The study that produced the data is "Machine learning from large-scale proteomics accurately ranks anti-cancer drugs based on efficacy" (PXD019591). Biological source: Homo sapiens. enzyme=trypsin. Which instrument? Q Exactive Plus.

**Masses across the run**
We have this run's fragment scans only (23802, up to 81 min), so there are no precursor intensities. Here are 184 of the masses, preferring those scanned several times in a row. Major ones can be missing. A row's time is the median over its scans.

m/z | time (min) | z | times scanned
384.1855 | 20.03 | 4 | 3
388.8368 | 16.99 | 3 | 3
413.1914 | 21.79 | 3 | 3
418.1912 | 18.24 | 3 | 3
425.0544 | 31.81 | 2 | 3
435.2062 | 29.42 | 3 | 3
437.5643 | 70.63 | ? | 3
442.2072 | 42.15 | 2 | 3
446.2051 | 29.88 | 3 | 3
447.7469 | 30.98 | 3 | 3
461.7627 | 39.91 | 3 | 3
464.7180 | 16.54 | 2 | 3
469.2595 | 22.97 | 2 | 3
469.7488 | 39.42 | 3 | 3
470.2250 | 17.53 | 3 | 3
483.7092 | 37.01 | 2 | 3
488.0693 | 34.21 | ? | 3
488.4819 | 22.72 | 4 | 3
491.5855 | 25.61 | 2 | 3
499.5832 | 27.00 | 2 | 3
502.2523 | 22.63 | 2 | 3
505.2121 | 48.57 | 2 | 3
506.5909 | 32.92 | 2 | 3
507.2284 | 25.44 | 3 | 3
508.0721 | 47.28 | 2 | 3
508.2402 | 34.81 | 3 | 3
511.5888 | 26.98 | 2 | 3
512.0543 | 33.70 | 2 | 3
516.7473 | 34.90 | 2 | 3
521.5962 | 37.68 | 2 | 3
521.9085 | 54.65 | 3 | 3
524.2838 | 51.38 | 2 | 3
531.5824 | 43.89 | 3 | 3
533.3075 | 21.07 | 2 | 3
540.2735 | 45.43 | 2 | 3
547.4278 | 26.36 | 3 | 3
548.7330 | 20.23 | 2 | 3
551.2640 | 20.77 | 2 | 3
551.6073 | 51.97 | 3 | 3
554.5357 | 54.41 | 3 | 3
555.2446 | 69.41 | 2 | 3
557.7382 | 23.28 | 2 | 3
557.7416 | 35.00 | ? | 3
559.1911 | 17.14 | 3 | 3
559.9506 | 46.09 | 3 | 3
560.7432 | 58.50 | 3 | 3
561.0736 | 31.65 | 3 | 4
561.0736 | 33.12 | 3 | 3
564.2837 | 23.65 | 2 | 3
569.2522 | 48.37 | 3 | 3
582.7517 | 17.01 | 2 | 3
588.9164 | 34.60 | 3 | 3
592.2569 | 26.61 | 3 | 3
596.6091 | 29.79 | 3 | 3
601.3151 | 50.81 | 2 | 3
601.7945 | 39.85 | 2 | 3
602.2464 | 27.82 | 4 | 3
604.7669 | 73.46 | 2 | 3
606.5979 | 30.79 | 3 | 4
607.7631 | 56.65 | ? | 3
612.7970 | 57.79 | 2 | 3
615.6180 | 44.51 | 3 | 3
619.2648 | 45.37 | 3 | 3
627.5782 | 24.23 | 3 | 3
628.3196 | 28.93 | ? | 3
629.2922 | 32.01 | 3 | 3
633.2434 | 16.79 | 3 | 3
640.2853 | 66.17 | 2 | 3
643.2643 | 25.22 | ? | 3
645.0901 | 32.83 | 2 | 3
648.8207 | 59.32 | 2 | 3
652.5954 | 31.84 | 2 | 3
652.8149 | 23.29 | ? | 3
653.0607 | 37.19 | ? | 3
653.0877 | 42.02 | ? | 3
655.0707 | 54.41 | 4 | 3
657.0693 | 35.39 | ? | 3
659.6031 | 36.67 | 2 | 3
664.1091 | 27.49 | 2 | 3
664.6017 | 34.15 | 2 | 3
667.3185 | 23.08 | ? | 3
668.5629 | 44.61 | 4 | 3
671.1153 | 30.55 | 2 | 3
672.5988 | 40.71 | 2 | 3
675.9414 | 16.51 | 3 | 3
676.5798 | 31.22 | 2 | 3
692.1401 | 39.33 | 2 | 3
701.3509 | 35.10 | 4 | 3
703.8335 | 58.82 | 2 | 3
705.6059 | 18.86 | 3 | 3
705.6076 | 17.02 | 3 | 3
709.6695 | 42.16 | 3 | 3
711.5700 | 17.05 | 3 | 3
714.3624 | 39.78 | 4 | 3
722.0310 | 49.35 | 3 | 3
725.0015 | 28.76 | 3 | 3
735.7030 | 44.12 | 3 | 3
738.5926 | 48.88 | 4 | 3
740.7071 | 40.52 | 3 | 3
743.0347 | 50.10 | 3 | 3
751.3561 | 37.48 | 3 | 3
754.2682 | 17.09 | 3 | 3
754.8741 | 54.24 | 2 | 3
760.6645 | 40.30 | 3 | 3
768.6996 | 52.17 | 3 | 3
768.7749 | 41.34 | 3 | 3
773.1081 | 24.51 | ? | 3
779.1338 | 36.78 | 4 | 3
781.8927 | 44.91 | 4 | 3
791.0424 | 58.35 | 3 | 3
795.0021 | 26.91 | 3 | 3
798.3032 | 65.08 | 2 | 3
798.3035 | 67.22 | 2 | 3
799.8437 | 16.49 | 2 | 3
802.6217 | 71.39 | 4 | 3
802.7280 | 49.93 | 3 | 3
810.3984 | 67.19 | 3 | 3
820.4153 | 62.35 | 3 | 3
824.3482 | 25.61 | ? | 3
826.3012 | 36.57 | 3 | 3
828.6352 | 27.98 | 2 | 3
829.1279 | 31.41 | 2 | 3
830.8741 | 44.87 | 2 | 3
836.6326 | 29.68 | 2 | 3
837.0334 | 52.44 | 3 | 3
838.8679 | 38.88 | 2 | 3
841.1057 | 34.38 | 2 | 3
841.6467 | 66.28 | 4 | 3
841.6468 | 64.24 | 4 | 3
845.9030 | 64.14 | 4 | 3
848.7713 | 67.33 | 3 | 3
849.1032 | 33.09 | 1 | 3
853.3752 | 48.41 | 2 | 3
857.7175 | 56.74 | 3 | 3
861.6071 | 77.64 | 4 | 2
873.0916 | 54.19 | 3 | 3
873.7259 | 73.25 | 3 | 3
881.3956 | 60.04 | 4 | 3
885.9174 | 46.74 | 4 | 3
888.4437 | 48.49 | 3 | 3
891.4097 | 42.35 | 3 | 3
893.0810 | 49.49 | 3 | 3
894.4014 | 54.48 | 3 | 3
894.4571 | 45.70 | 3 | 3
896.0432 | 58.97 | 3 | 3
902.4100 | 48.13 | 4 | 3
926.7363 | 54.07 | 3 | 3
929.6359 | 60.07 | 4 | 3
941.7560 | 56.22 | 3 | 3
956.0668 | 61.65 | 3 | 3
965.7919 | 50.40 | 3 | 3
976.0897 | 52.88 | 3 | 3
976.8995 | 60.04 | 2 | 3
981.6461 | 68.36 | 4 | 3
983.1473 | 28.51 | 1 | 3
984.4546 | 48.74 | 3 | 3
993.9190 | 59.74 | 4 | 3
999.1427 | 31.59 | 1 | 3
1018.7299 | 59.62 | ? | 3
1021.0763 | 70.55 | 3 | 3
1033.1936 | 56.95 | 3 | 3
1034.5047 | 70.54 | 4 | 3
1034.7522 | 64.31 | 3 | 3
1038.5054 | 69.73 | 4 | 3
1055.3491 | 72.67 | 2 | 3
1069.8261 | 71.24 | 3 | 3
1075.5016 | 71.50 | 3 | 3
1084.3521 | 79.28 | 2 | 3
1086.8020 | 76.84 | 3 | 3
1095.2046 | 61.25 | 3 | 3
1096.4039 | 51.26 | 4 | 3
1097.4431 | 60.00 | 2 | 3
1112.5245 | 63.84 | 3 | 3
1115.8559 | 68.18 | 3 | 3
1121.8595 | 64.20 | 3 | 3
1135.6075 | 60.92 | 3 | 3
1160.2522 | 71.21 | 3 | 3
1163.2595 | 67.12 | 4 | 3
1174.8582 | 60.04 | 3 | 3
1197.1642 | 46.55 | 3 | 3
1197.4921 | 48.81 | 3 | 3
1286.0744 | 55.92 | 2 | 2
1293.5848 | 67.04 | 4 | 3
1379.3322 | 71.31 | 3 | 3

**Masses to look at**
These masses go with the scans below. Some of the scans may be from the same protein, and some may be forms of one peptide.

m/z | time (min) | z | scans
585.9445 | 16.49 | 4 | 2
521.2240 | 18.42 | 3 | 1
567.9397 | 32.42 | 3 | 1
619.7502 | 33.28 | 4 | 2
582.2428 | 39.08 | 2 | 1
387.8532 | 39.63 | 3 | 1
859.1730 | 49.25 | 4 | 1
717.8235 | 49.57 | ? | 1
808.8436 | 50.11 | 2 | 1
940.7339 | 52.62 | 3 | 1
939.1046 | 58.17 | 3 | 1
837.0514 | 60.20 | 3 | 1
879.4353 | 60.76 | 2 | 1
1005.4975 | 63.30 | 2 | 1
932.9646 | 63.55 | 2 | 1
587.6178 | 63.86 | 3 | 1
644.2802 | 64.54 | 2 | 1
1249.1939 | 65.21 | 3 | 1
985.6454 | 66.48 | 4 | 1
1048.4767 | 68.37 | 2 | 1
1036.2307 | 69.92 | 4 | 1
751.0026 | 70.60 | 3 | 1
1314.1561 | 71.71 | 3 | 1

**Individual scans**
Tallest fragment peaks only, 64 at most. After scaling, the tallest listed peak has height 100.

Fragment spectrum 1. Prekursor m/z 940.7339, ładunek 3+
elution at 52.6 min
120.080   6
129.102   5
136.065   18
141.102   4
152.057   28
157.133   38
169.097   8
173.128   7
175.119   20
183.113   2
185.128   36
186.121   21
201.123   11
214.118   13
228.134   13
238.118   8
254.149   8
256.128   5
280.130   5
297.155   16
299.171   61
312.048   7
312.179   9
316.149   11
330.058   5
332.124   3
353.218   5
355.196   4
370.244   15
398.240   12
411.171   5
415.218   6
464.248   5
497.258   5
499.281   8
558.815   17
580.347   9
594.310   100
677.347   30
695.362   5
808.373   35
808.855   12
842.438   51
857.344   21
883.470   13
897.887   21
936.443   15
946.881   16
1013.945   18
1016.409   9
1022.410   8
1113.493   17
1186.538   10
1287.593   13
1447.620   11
Best match: ALNVTVDVQS[+79.9663]PAC[+57.0215]TSYQMT[+79.9663]PQGHR (confidence 0.95)
Peaks accounted for: y5 = 594.310, b3 = 299.171, a2 = 157.133, b2 = 185.128, y6-H3PO4 = 677.347, y14(2+) = 857.344, int NV-CO = 186.121, y1 = 175.119, a4 = 370.244, y8-H3PO4 = 936.443, y11-H3PO4 = 1287.593, int LN = 228.134, int NV = 214.118, b4 = 398.240, int VT = 201.123, y12-H3PO4 = 1447.620, int TVD = 316.149, b11-H2O = 1186.538, y8-H2O = 1016.409, b6-H2O = 580.347, y2 = 312.179, int PA = 169.097, b5 = 499.281, int VT-CO = 173.128, int VTVD = 415.218, b7-H2O = 695.362, y4 = 497.258, int PA-CO = 141.102, int VT-H2O = 183.113

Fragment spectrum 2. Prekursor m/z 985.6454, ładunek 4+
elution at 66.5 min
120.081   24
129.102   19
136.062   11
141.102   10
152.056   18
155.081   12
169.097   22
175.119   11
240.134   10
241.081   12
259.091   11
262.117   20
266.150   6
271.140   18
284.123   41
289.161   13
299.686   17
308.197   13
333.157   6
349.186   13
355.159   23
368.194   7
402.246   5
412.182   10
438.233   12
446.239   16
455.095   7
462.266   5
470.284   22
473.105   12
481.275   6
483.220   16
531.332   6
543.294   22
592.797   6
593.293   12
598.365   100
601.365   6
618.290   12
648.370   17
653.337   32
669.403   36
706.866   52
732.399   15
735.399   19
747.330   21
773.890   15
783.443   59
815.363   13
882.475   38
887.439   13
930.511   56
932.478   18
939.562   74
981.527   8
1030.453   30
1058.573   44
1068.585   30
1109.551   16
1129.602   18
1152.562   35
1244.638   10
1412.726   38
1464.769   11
Best match: GVNFAEEPM[+15.9949]QS[+79.9663]DS[+79.9663]EDGEEEEAAPADAGAFNAPVINR (confidence 0.90)
Peaks accounted for: y5 = 598.365, y7 = 783.443, y8 = 930.511, y14(2+) = 706.866, y10 = 1058.573, int PAD = 284.123, y14 = 1412.726, y6 = 669.403, imm(F) = 120.081, int APAD = 355.159, int AP = 169.097, b7 = 747.330, int NF = 262.117, a2 = 129.102, b3 = 271.140, y11 = 1129.602, y5(2+) = 299.686, int PADAGA = 483.220, y2 = 289.161, int EE-H2O = 241.081, b6 = 618.290, y1 = 175.119, int EE = 259.091, int PADAG = 412.182, y12 = 1244.638, int AP-CO = 141.102, int AAP = 240.134, int NFA = 333.157, y3 = 402.246

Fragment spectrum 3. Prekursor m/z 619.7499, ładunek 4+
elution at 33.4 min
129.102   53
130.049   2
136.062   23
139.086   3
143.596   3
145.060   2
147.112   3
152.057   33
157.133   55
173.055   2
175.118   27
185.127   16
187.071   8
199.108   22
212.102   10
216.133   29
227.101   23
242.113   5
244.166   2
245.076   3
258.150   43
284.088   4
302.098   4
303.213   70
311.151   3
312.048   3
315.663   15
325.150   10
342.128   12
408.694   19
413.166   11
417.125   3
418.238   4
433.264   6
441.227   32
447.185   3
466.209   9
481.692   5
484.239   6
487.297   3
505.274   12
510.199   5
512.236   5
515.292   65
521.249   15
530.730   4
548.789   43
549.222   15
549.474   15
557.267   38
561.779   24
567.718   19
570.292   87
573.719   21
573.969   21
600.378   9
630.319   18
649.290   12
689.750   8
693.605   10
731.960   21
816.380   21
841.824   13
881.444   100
Best match: AIPEDAVHEDS[+79.9663]GDEDGEDPDKR (confidence 0.90)
Peaks accounted for: y2 = 303.213, y4 = 515.292, a2 = 157.133, y4(2+) = 258.150, y1 = 175.118, y20(4+) = 573.719, y7 = 816.380, y20(4+) 13C = 573.969, y7(2+) = 408.694, y5 = 630.319, b2 = 185.127, y5(2+) = 315.663, y15-H3PO4(2+) = 841.824, int PED = 342.128, int PEDAVH = 649.290, int PEDA = 413.166, y8(2+) = 466.209, int PEDAV = 512.236, y9(2+) = 530.730, y3 = 418.238, int GDE-H2O = 284.088, int GDE = 302.098, int GDED = 417.125, y2-NH3(2+) = 143.596

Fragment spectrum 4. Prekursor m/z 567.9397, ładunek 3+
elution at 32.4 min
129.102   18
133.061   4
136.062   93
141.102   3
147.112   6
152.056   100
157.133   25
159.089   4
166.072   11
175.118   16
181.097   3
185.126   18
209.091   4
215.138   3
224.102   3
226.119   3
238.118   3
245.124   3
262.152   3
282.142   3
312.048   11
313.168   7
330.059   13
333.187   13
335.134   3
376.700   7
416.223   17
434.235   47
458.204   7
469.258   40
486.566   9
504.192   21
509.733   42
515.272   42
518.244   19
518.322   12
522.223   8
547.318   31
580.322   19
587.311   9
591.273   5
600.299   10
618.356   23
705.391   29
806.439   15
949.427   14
Best match: KADTTT[+79.9663]PTTSAITASR (confidence 0.60); else KADTT[+79.9663]TPTTSAITASR (confidence 0.25); else KADT[+79.9663]TTPTTSAITASR (confidence 0.05)
The fragments leave the site open.
Peaks accounted for, taking the likeliest candidate: y4 = 434.235, y5 = 547.318, y7 = 705.391, y6 = 618.356, y4-H2O = 416.223, y1 = 175.118, y8 = 806.439, y3 = 333.187, b6-H3PO4 = 600.299, y2-NH3 = 245.124, y2 = 262.152

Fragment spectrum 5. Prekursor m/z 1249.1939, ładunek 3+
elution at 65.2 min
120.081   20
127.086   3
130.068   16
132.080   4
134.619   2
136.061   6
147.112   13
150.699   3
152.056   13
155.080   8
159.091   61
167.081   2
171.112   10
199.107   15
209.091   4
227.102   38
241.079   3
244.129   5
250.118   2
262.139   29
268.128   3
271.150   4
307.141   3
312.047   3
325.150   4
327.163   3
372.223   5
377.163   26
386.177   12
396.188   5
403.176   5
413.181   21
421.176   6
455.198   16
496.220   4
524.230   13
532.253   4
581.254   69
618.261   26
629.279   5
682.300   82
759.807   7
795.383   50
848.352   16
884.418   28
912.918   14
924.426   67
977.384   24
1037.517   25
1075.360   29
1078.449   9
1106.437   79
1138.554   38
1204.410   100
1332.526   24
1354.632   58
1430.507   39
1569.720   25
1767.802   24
Best match: RNDS[+79.9663]YTEEEPEWFSAGPTSQSETIELTGFDDK (confidence 0.95)
Peaks accounted for: b9 = 1204.410, y6 = 682.300, b9-H3PO4 = 1106.437, y5 = 581.254, y8 = 924.426, imm(W) = 159.091, y12 = 1354.632, y7 = 795.383, b11 = 1430.507, y10 = 1138.554, int EP = 227.102, y2 = 262.139, b8 = 1075.360, y16(2+) = 884.418, b5-H3PO4 = 618.261, y3 = 377.163, y9 = 1037.517, y14 = 1569.720, b11-H3PO4 = 1332.526, b8-H3PO4 = 977.384, int PEW = 413.181, imm(F) = 120.081, b7-H3PO4 = 848.352, b4-H3PO4 = 455.198, int PT = 199.107, y17(2+) = 912.918, y4 = 524.230, y1 = 147.112, b3 = 386.177, int PT-CO = 171.112, int GP = 155.080, b12-H3PO4(2+) = 759.807, y2-H2O = 244.129, b2 = 271.150, int EP-H2O = 209.091, int GP-CO = 127.086, int AGPT = 327.163

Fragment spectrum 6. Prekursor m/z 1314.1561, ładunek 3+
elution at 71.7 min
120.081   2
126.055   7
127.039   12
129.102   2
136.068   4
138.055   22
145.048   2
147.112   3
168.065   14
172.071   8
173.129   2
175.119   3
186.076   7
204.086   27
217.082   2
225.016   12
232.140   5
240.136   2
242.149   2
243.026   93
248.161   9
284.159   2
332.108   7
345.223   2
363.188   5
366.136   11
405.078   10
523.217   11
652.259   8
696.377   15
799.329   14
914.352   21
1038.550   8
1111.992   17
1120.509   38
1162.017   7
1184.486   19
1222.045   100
Best match: FGDC[+57.0215]GGSDDEEESTVISVSEDMNS[+79.9663]EGNVDFEC[+57.0215]DTK (confidence 0.15); else FGDC[+57.0215]GGSDDEEESTVISVS[+79.9663]EDMNSEGNVDFEC[+57.0215]DTK (confidence 0.10); else FGDC[+57.0215]GGS[+79.9663]DDEEESTVISVSEDMNSEGNVDFEC[+57.0215]DTK (confidence 0.10); else FGDC[+57.0215]GGSDDEEESTVIS[+79.9663]VSEDMNSEGNVDFEC[+57.0215]DTK (confidence 0.10)
The fragments leave the site open.
Peaks accounted for, taking the likeliest candidate: y7 = 914.352, y10 = 1184.486, y6 = 799.329, y4 = 523.217, y2 = 248.161, y5 = 652.259, y3 = 363.188, y1 = 147.112, y1-H2O = 129.102, imm(F) = 120.081

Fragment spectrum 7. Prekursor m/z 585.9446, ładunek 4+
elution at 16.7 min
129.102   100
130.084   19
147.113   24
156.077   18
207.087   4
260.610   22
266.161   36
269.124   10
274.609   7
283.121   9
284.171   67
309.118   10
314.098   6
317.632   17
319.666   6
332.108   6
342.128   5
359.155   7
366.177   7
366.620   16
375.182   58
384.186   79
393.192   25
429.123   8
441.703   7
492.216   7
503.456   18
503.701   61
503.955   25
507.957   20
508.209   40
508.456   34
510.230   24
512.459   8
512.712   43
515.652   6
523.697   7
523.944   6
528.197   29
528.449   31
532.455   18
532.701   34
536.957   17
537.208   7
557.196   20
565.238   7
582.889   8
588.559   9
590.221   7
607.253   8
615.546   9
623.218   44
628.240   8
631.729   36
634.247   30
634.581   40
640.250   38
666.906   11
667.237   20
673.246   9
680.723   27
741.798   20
Best match: KDDS[+79.9663]HS[+79.9663]AEDS[+79.9663]EDEKEDHK (confidence 0.85)
Peaks accounted for: y1-H2O = 129.102, y6-H2O(2+) = 384.186, y2 = 284.171, y2-H2O = 266.161, y6(2+) = 393.192, y4-H2O = 510.230, y1 = 147.113, y1-NH3 = 130.084, b6-H3PO4(2+) = 366.620, b5-H3PO4(2+) = 283.121, y10-H3PO4(2+) = 607.253, b5-H3PO4 = 565.238, y7-H2O(2+) = 441.703, b3 = 359.155, y5-H2O(2+) = 319.666, b5(2+) = 332.108, b8(2+) = 515.652, b3-NH3 = 342.128

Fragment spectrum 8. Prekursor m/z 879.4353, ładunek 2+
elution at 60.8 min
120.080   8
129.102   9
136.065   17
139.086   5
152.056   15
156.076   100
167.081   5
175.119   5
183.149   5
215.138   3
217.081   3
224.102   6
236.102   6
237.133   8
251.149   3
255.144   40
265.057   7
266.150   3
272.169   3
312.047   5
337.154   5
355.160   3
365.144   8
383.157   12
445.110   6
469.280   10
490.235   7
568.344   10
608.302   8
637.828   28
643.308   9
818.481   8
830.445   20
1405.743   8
Best match: S[+79.9663]PSELFAQHIVTIVH (confidence 0.99)
Peaks accounted for: y1 = 156.076, y2 = 255.144, parent-H3PO4(2+) = 830.445, b4-H3PO4 = 383.157, y4 = 469.280, y5 = 568.344, b6-H3PO4 = 643.308, imm(F) = 120.080, b13-H3PO4 = 1405.743, y7 = 818.481, y2-H2O = 237.133, b2 = 265.057, b9-H3PO4(2+) = 490.235, b2-H3PO4 = 167.081, int HI = 251.149, int TI = 215.138, int SE = 217.081

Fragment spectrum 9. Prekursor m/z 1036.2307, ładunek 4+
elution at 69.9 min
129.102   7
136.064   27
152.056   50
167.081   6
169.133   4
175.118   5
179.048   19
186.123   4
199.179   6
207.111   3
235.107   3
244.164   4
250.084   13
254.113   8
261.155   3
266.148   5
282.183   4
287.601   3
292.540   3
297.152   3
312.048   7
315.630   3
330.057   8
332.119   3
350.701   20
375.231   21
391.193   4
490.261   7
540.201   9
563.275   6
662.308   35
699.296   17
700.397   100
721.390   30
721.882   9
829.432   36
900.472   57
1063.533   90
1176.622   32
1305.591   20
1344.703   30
Best match: ADSHEGEVAEGKLPS[+79.9663]PPGPQELLDS[+79.9663]PPALYAEPLDSLR (confidence 0.85)
Peaks accounted for: y6 = 700.397, y9 = 1063.533, y8 = 900.472, y7 = 829.432, b13(2+) = 662.308, y10 = 1176.622, y12 = 1344.703, y13(2+) = 721.390, y3 = 375.231, y6(2+) = 350.701, b13-H2O = 1305.591, b5 = 540.201, y4 = 490.261, y1 = 175.118, int PPA = 266.148, int GK = 186.123, int YA-CO = 207.111, int YA = 235.107

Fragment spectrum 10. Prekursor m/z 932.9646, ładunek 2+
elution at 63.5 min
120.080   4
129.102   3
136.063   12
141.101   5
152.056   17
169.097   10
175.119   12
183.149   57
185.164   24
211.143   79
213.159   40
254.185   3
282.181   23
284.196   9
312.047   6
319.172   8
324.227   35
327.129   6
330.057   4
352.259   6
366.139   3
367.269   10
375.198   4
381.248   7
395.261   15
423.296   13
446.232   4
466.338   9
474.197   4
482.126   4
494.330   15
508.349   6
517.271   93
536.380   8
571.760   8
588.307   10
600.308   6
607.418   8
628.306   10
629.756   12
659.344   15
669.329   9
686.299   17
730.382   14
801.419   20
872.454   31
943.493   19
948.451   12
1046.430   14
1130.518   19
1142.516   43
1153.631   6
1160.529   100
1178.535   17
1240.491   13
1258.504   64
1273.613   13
Best match: VLAPILPDNFST[+79.9663]PTGSR (confidence 0.90); else VLAPILPDNFS[+79.9663]TPTGSR (confidence 0.10)
The fragments leave the site open.
Peaks accounted for, taking the likeliest candidate: y11-H3PO4 = 1160.529, y5 = 517.271, int PI = 211.143, y11 = 1258.504, int PI-CO = 183.149, b2 = 213.159, int PIL = 324.227, a2 = 185.164, int LAP = 282.181, y12(2+) = 686.299, b5 = 494.330, int LAPI = 395.261, y9 = 1046.430, y12-H3PO4 = 1273.613, y11-H2O = 1240.491, y1 = 175.119, y9-H3PO4 = 948.451, y11(2+) = 629.756, int AP = 169.097, b3 = 284.196, a5 = 466.338, y3 = 319.172, b6 = 607.418, b4 = 381.248, y6-H3PO4 = 600.308, int PDN = 327.129, int AP-CO = 141.101, int PDNF = 474.197, imm(F) = 120.080

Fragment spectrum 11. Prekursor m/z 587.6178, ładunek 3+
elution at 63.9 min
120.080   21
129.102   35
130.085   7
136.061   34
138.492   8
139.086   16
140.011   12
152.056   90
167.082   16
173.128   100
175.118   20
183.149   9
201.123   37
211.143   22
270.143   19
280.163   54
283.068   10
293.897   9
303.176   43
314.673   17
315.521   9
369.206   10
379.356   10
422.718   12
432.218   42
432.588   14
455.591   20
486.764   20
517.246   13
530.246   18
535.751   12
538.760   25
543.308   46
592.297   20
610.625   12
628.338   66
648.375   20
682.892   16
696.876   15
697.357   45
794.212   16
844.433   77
Best match: SLS[+79.9663]PLIKFS[+79.9663]PVEQR (confidence 0.95); else S[+79.9663]LSPLIKFS[+79.9663]PVEQR (confidence 0.05)
The fragments leave the site open.
Peaks accounted for, taking the likeliest candidate: a2 = 173.128, y7-H3PO4 = 844.433, y5 = 628.338, y9-H3PO4(2+) = 543.308, y11(2+) = 697.357, y2 = 303.176, y3 = 432.218, b2 = 201.123, int PL = 211.143, imm(F) = 120.080, y11-H3PO4(2+) = 648.375, y1 = 175.118, y9(2+) = 592.297, y8-H3PO4(2+) = 486.764, b3-H3PO4 = 270.143, y5(2+) = 314.673, y8(2+) = 535.751, y7-H3PO4(2+) = 422.718, int PL-CO = 183.149

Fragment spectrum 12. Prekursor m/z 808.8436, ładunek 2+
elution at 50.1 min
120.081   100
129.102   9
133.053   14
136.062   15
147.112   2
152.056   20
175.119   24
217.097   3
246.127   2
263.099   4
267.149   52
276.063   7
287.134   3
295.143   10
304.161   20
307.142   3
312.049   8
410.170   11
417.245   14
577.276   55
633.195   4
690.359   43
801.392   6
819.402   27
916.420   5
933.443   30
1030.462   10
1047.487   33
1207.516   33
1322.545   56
Best match: FFDC[+57.0215]NNEIC[+57.0215]IER (confidence 0.99)
Peaks accounted for: imm(F) = 120.081, y10 = 1322.545, y4 = 577.276, a2 = 267.149, y5 = 690.359, y9 = 1207.516, y8 = 1047.487, y7 = 933.443, y6 = 819.402, y1 = 175.119, y2 = 304.161, y3 = 417.245, b3 = 410.170, y8-NH3 = 1030.462, b2 = 295.143, int DC[+57.0215] = 276.063, y6-H2O = 801.392, y7-NH3 = 916.420, y2-NH3 = 287.134

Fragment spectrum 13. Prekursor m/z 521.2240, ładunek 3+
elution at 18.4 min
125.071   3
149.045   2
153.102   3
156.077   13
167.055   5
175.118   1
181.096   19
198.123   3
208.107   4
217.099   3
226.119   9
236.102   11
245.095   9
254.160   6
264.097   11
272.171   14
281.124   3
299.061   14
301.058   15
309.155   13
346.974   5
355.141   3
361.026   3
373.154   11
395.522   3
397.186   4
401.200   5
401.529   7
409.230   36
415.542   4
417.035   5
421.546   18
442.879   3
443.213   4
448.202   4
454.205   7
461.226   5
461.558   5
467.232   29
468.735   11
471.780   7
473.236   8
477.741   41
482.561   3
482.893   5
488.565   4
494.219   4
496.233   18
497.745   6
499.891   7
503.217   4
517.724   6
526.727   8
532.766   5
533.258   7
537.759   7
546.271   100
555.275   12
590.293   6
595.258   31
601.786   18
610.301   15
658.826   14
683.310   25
Best match: M[+15.9949]PQPSSGRES[+79.9663]PRH (confidence 0.95)
Peaks accounted for: y10-H3PO4(2+) = 546.271, y3 = 409.230, y10(2+) = 595.258, b2-CH4SO = 181.096, y11-H3PO4(2+) = 610.301, y12-H3PO4(2+) = 658.826, y1 = 156.077, b3-CH4SO = 309.155, b3 = 373.154, b2 = 245.095, parent-CH4SO(3+) = 499.891, y9-H3PO4(2+) = 497.745, y8(2+) = 503.217, parent-H3PO4(3+) = 488.565, b3-H2O = 355.141, a2 = 217.099

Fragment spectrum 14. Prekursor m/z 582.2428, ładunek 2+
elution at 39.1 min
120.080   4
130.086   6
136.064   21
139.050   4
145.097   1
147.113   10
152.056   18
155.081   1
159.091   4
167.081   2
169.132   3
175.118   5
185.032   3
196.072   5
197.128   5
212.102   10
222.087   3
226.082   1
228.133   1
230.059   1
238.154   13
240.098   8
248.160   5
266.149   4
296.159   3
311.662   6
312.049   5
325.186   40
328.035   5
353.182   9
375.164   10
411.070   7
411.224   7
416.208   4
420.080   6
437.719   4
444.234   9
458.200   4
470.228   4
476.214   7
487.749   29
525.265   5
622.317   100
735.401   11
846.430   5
Best match: S[+79.9663]C[+57.0215]TLPNYTK (confidence 0.99)
Peaks accounted for: y5 = 622.317, int LPN = 325.186, y6 = 735.401, int PNY = 375.164, y1 = 147.113, int PNYT = 476.214, y3 = 411.224, b3-H2O = 411.070, y1-NH3 = 130.086, y5(2+) = 311.662, b2 = 328.035, y4 = 525.265, y2 = 248.160, b2-H3PO4 = 230.059

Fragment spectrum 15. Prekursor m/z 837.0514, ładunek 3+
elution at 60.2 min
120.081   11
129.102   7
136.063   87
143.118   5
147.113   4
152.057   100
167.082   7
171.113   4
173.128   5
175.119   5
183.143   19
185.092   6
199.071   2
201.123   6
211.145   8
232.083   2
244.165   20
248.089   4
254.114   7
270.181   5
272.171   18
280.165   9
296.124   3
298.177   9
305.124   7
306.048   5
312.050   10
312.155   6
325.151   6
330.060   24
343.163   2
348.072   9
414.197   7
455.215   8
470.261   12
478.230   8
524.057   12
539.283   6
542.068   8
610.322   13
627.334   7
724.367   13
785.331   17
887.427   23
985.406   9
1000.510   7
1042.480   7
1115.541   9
Best match: LSEPSLPIEDSQDLYNAS[+79.9663]PEPK (confidence 0.99)
Peaks accounted for: y8-H3PO4 = 887.427, y2 = 244.165, y7-H3PO4 = 724.367, y6-H3PO4 = 610.322, y4 = 470.261, y10-H3PO4 = 1115.541, y8 = 985.406, int PSL-H2O = 280.165, int PSL = 298.177, int PIED = 455.215, b6 = 627.334, y1-H2O = 129.102, y9-H3PO4 = 1000.510, b3-H2O = 312.155, y5-H3PO4 = 539.283, b2 = 201.123, a2 = 173.128, y1 = 147.113

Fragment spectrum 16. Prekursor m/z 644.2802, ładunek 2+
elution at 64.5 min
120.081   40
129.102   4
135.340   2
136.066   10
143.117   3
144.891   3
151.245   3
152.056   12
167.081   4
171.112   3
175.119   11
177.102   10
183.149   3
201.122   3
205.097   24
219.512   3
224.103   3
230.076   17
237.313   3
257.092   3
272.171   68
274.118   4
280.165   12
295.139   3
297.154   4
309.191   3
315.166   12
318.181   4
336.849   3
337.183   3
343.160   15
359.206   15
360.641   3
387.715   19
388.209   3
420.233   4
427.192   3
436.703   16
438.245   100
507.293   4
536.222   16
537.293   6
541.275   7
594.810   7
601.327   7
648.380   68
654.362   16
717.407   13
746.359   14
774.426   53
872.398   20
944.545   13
Best match: FGLGS[+79.9663]PLPS[+79.9663]PR (confidence 0.99)
Peaks accounted for: y4-H3PO4 = 438.245, y6-H3PO4 = 648.380, y2 = 272.171, imm(F) = 120.081, b2 = 205.097, y8-H3PO4 = 872.398, y8-H3PO4(2+) = 436.703, b7-H3PO4 = 654.362, y4 = 536.222, y6 = 746.359, y1 = 175.119, a2 = 177.102, b6-H3PO4 = 541.275, b3 = 318.181, int GL = 171.112, int GL-CO = 143.117

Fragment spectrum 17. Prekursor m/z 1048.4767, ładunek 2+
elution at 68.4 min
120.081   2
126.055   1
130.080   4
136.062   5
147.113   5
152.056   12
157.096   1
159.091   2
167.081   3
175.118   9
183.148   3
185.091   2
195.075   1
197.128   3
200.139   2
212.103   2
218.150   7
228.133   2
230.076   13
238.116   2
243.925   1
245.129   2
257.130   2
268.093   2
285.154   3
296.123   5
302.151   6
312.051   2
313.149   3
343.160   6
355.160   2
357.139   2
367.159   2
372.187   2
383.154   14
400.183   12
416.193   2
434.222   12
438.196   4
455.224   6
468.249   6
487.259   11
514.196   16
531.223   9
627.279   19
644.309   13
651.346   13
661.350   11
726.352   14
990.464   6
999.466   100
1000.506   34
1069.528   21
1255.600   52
Best match: DNLGMLVWS[+79.9663]PNQNLSEAK (confidence 0.99)
Peaks accounted for: y11-H3PO4 = 1255.600, y9 = 1000.506, y10-H3PO4 = 1069.528, b6-NH3 = 627.279, b5-NH3 = 514.196, b7-NH3 = 726.352, b4-NH3 = 383.154, b2 = 230.076, b6 = 644.309, b4 = 400.183, y4 = 434.222, y6 = 661.350, b5 = 531.223, y2 = 218.150, int LGM = 302.151, b3 = 343.160, y1 = 147.113, int NLG = 285.154, imm(W) = 159.091, int NLGM = 416.193, y2-H2O = 200.139, a4 = 372.187, int ML = 245.129, int NL = 228.133, int PN = 212.103

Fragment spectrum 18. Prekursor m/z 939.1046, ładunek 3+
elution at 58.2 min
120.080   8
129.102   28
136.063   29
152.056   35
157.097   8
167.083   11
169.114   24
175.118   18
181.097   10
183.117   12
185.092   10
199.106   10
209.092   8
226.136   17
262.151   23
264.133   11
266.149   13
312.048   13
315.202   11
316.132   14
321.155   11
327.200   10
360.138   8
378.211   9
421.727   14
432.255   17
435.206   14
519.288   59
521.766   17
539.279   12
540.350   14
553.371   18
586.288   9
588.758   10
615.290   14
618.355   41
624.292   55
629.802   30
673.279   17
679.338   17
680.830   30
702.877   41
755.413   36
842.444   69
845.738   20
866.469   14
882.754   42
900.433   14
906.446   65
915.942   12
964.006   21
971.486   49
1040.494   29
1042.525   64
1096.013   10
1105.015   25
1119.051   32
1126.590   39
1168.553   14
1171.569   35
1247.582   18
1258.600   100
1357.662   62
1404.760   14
Best match: VT[+79.9663]PTKESYTEEIVSEAESHVSGISR (confidence 0.90); else VTPT[+79.9663]KESYTEEIVSEAESHVSGISR (confidence 0.05)
The fragments leave the site open.
Peaks accounted for, taking the likeliest candidate: y12 = 1258.600, y8 = 842.444, parent-H3PO4(3+) = 906.446, y10 = 1042.525, y13 = 1357.662, y5 = 519.288, b11-H3PO4(2+) = 624.292, y9 = 971.486, y6 = 618.355, y7 = 755.413, y11 = 1171.569, y12(2+) = 629.802, b12-H3PO4(2+) = 680.830, y19(2+) = 1040.494, y20(2+) = 1105.015, y2 = 262.151, y23(3+) = 845.738, b11-H3PO4 = 1247.582, y1 = 175.118, y13(2+) = 679.338, y4 = 432.255, b11(2+) = 673.279, y10(2+) = 521.766, y8(2+) = 421.727, int PTK = 327.200, int PT = 199.106, int PT-H2O = 181.097, y20-H2O(2+) = 1096.013, y11(2+) = 586.288, y7(2+) = 378.211, int TEE = 360.138

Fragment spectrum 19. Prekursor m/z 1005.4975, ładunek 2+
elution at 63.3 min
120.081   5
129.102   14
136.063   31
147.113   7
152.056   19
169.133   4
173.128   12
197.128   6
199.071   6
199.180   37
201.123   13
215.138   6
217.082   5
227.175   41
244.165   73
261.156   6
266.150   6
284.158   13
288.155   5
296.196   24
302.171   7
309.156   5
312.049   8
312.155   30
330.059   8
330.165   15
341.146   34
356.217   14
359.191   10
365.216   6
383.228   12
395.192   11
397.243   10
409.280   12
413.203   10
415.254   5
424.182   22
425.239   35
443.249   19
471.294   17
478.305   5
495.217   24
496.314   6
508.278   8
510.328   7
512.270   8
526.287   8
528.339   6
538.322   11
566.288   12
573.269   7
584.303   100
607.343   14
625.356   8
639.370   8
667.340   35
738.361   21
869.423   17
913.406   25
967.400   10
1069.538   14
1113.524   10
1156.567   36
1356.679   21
Best match: ILESITVSSLMAT[+79.9663]PQDPK (confidence 0.99)
Peaks accounted for: y5 = 584.303, y2 = 244.165, b2 = 227.175, a2 = 199.180, y11-H3PO4 = 1156.567, y6-H3PO4 = 667.340, b4-H2O = 425.239, int PQD = 341.146, int LES-H2O = 312.155, y13-H3PO4 = 1356.679, b4 = 443.249, y8-H3PO4 = 869.423, int LES = 330.165, y1-H2O = 129.102, b3 = 356.217, y10-H3PO4 = 1069.538, int SI = 201.123, int SIT-H2O = 284.158, y5-H2O = 566.288, int SI-CO = 173.128, b5-H2O = 538.322, y3 = 359.191, y8 = 967.400, b6-H2O = 639.370, y1 = 147.113, int SIT = 302.171, int IT-H2O = 197.128, int ES-H2O = 199.071, int IT = 215.138, int TVS = 288.155, a4 = 415.254, int ES = 217.082

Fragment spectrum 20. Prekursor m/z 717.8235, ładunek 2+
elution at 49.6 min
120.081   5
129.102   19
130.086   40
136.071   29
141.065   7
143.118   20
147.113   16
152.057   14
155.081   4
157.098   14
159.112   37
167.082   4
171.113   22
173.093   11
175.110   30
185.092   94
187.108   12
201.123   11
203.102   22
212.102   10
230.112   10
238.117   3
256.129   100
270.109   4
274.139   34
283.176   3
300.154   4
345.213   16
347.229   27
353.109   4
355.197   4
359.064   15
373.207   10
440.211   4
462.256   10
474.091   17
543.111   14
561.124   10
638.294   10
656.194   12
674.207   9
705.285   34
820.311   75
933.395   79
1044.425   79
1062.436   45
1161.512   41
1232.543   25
Best match: TTAVEIDY[+79.9663]DSLK (confidence 0.99)
Peaks accounted for: b3-H2O = 256.129, b2-H2O = 185.092, y8-H2O = 1044.425, y7 = 933.395, y6 = 820.311, y8 = 1062.436, y9 = 1161.512, y1-NH3 = 130.086, b3 = 274.139, y5 = 705.285, a2 = 175.110, y3 = 347.229, y10 = 1232.543, b2 = 203.102, int AV = 171.113, int AV-CO = 143.118, y1-H2O = 129.102, int DY[+79.9663]D = 474.091, a4 = 345.213, y1 = 147.113, int DY[+79.9663] = 359.064, int TA = 173.093, int SL = 201.123, int DY[+79.9663]DS = 561.124, b4 = 373.207, y4 = 462.256, int AVE = 300.154, b4-H2O = 355.197, int TA-H2O = 155.081

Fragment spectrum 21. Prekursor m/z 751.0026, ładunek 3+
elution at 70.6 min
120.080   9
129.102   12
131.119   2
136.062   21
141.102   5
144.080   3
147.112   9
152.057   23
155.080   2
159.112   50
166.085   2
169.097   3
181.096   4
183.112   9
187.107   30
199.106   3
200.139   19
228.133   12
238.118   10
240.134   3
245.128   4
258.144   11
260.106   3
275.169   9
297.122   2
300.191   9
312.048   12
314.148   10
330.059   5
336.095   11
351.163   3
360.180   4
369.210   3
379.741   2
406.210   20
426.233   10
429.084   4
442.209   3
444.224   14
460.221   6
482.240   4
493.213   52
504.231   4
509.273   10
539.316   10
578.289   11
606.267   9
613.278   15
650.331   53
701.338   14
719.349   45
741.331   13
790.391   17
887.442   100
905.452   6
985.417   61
Best match: SVLC[+57.0215]ST[+79.9663]PTINIPAS[+79.9663]PFMQK (confidence 0.60); else SVLC[+57.0215]S[+79.9663]TPTINIPAS[+79.9663]PFMQK (confidence 0.20); else SVLC[+57.0215]STPT[+79.9663]INIPAS[+79.9663]PFMQK (confidence 0.15)
The fragments leave the site open.
Peaks accounted for, taking the likeliest candidate: y8-H3PO4 = 887.442, y8 = 985.417, y5 = 650.331, y8(2+) = 493.213, a2 = 159.112, y6-H3PO4 = 719.349, b2 = 187.107, y3 = 406.210, int IN-CO = 200.139, y7-H3PO4 = 790.391, y8-H3PO4(2+) = 444.224, y1-H2O = 129.102, int IN = 228.133, int PAS[+79.9663] = 336.095, y2-NH3 = 258.144, int PTINI = 539.316, int PTIN = 426.233, imm(F) = 120.080, y1 = 147.112, b3 = 300.191, y2 = 275.169, b4 = 460.221, y6-H3PO4(2+) = 360.180, int PF = 245.128, int PT-H2O = 181.096, int C[+57.0215]ST[+79.9663] = 429.084, b2-H2O = 169.097, b4-H2O = 442.209, int MQ = 260.106, int PT = 199.106

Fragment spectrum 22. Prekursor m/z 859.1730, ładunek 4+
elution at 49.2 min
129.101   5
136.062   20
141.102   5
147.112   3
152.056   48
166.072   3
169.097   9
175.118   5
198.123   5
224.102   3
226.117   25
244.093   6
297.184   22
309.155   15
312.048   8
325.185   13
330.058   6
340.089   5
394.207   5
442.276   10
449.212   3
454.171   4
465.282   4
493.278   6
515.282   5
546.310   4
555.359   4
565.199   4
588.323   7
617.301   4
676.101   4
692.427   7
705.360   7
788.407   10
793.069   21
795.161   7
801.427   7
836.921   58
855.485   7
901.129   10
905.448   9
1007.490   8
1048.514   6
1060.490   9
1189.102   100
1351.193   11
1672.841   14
Best match: AST[+79.9663]PQPAPAGVPALASQHPPEEEVHYHLPVAR (confidence 0.55); else AS[+79.9663]TPQPAPAGVPALASQHPPEEEVHYHLPVAR (confidence 0.35)
The fragments leave the site open.
Peaks accounted for, taking the likeliest candidate: y21(2+) = 1189.102, y14(2+) = 836.921, int PQ = 226.117, y21(3+) = 793.069, y14 = 1672.841, int PAGV = 325.185, y25(2+) = 1351.193, y4 = 442.276, y25(3+) = 901.129, y15(2+) = 905.448, int PA = 169.097, y7 = 855.485, y18(2+) = 1048.514, int PAPAGV = 493.278, int PA-CO = 141.102, int PQPA = 394.207, b3 = 340.089, int PQ-CO = 198.123, y1 = 175.118, b5 = 565.199, y5 = 555.359, y9(2+) = 546.310

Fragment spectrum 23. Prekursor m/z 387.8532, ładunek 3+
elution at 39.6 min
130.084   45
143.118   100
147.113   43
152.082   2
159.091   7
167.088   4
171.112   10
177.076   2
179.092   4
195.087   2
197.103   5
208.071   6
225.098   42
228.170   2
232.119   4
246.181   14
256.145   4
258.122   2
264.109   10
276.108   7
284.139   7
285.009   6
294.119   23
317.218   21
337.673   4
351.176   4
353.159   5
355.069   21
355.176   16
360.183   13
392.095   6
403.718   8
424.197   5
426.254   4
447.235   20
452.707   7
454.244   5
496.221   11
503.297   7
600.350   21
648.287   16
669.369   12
Best match: GLSHS[+79.9663]PWAVK (confidence 0.99)
Peaks accounted for: a2 = 143.118, y1-NH3 = 130.084, y1 = 147.113, int SH = 225.098, y3 = 317.218, y5 = 600.350, y8-H3PO4(2+) = 447.235, int PWA = 355.176, y2 = 246.181, y6-H3PO4 = 669.369, y8(2+) = 496.221, b2 = 171.112, y7-H3PO4(2+) = 403.718, imm(W) = 159.091, y4 = 503.297, int PW = 284.139, y7(2+) = 452.707, int SHS[+79.9663] = 392.095, int PWAV = 454.244, int SH-CO = 197.103, int PW-CO = 256.145, y2-H2O = 228.170, int WA = 258.122

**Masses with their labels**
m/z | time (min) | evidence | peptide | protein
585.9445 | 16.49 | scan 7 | KDDS[+79.9663]HS[+79.9663]AEDS[+79.9663]EDEKEDHK | NUCKS1
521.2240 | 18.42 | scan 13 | M[+15.9949]PQPSSGRES[+79.9663]PRH | NDUFV3 (or a close relative)
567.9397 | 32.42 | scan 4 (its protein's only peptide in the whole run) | KADTTT[+79.9663]PTTSAITASR (site uncertain) | BRD3 (rests on one peptide)
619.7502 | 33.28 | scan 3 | AIPEDAVHEDS[+79.9663]GDEDGEDPDKR | HDAC2
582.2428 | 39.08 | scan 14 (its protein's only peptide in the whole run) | S[+79.9663]C[+57.0215]TLPNYTK | SMCHD1 (rests on one peptide)
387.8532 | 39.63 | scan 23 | GLSHS[+79.9663]PWAVK | PBK
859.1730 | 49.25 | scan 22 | AST[+79.9663]PQPAPAGVPALASQHPPEEEVHYHLPVAR (site uncertain) | SPEN
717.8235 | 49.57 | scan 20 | TTAVEIDY[+79.9663]DSLK | FYB1
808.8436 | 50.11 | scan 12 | FFDC[+57.0215]NNEIC[+57.0215]IER | CMPK1
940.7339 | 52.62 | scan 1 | ALNVTVDVQS[+79.9663]PAC[+57.0215]TSYQMT[+79.9663]PQGHR | INCENP
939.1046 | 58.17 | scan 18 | VT[+79.9663]PTKESYTEEIVSEAESHVSGISR (site uncertain) | DNTTIP2
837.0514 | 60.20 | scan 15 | LSEPSLPIEDSQDLYNAS[+79.9663]PEPK | CLSPN
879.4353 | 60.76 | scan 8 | S[+79.9663]PSELFAQHIVTIVH | THRAP3
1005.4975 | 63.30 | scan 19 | ILESITVSSLMAT[+79.9663]PQDPK | INCENP
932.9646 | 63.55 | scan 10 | VLAPILPDNFST[+79.9663]PTGSR (site uncertain) | INCENP
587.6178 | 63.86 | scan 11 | SLS[+79.9663]PLIKFS[+79.9663]PVEQR (site uncertain) | HAUS6
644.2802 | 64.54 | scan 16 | FGLGS[+79.9663]PLPS[+79.9663]PR | NFATC4
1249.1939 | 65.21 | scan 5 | RNDS[+79.9663]YTEEEPEWFSAGPTSQSETIELTGFDDK | EIF4ENIF1
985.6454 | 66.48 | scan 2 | GVNFAEEPM[+15.9949]QS[+79.9663]DS[+79.9663]EDGEEEEAAPADAGAFNAPVINR | PRKAR2B
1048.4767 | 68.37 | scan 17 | DNLGMLVWS[+79.9663]PNQNLSEAK | RCOR1
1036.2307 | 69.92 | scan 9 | ADSHEGEVAEGKLPS[+79.9663]PPGPQELLDS[+79.9663]PPALYAEPLDSLR | DOK1
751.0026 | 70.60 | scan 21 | SVLC[+57.0215]ST[+79.9663]PTINIPAS[+79.9663]PFMQK (site uncertain) | PBK
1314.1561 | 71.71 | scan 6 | FGDC[+57.0215]GGSDDEEESTVISVSEDMNS[+79.9663]EGNVDFEC[+57.0215]DTK (only a guess) | DNTTIP2, if the peptide is right

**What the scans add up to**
- Scans 1, 10 and 19: 3 peptides of Inner centromere protein (INCENP, Q9NQS7). These scans cover residues 227-244, 281-297 and 789-812 of its 918 residues.
- Scans 21 and 23: 2 peptides of Lymphokine-activated killer T-cell-originated protein kinase (PBK, Q96KB5). These scans cover residues 19-37 and 55-64 of its 322 residues.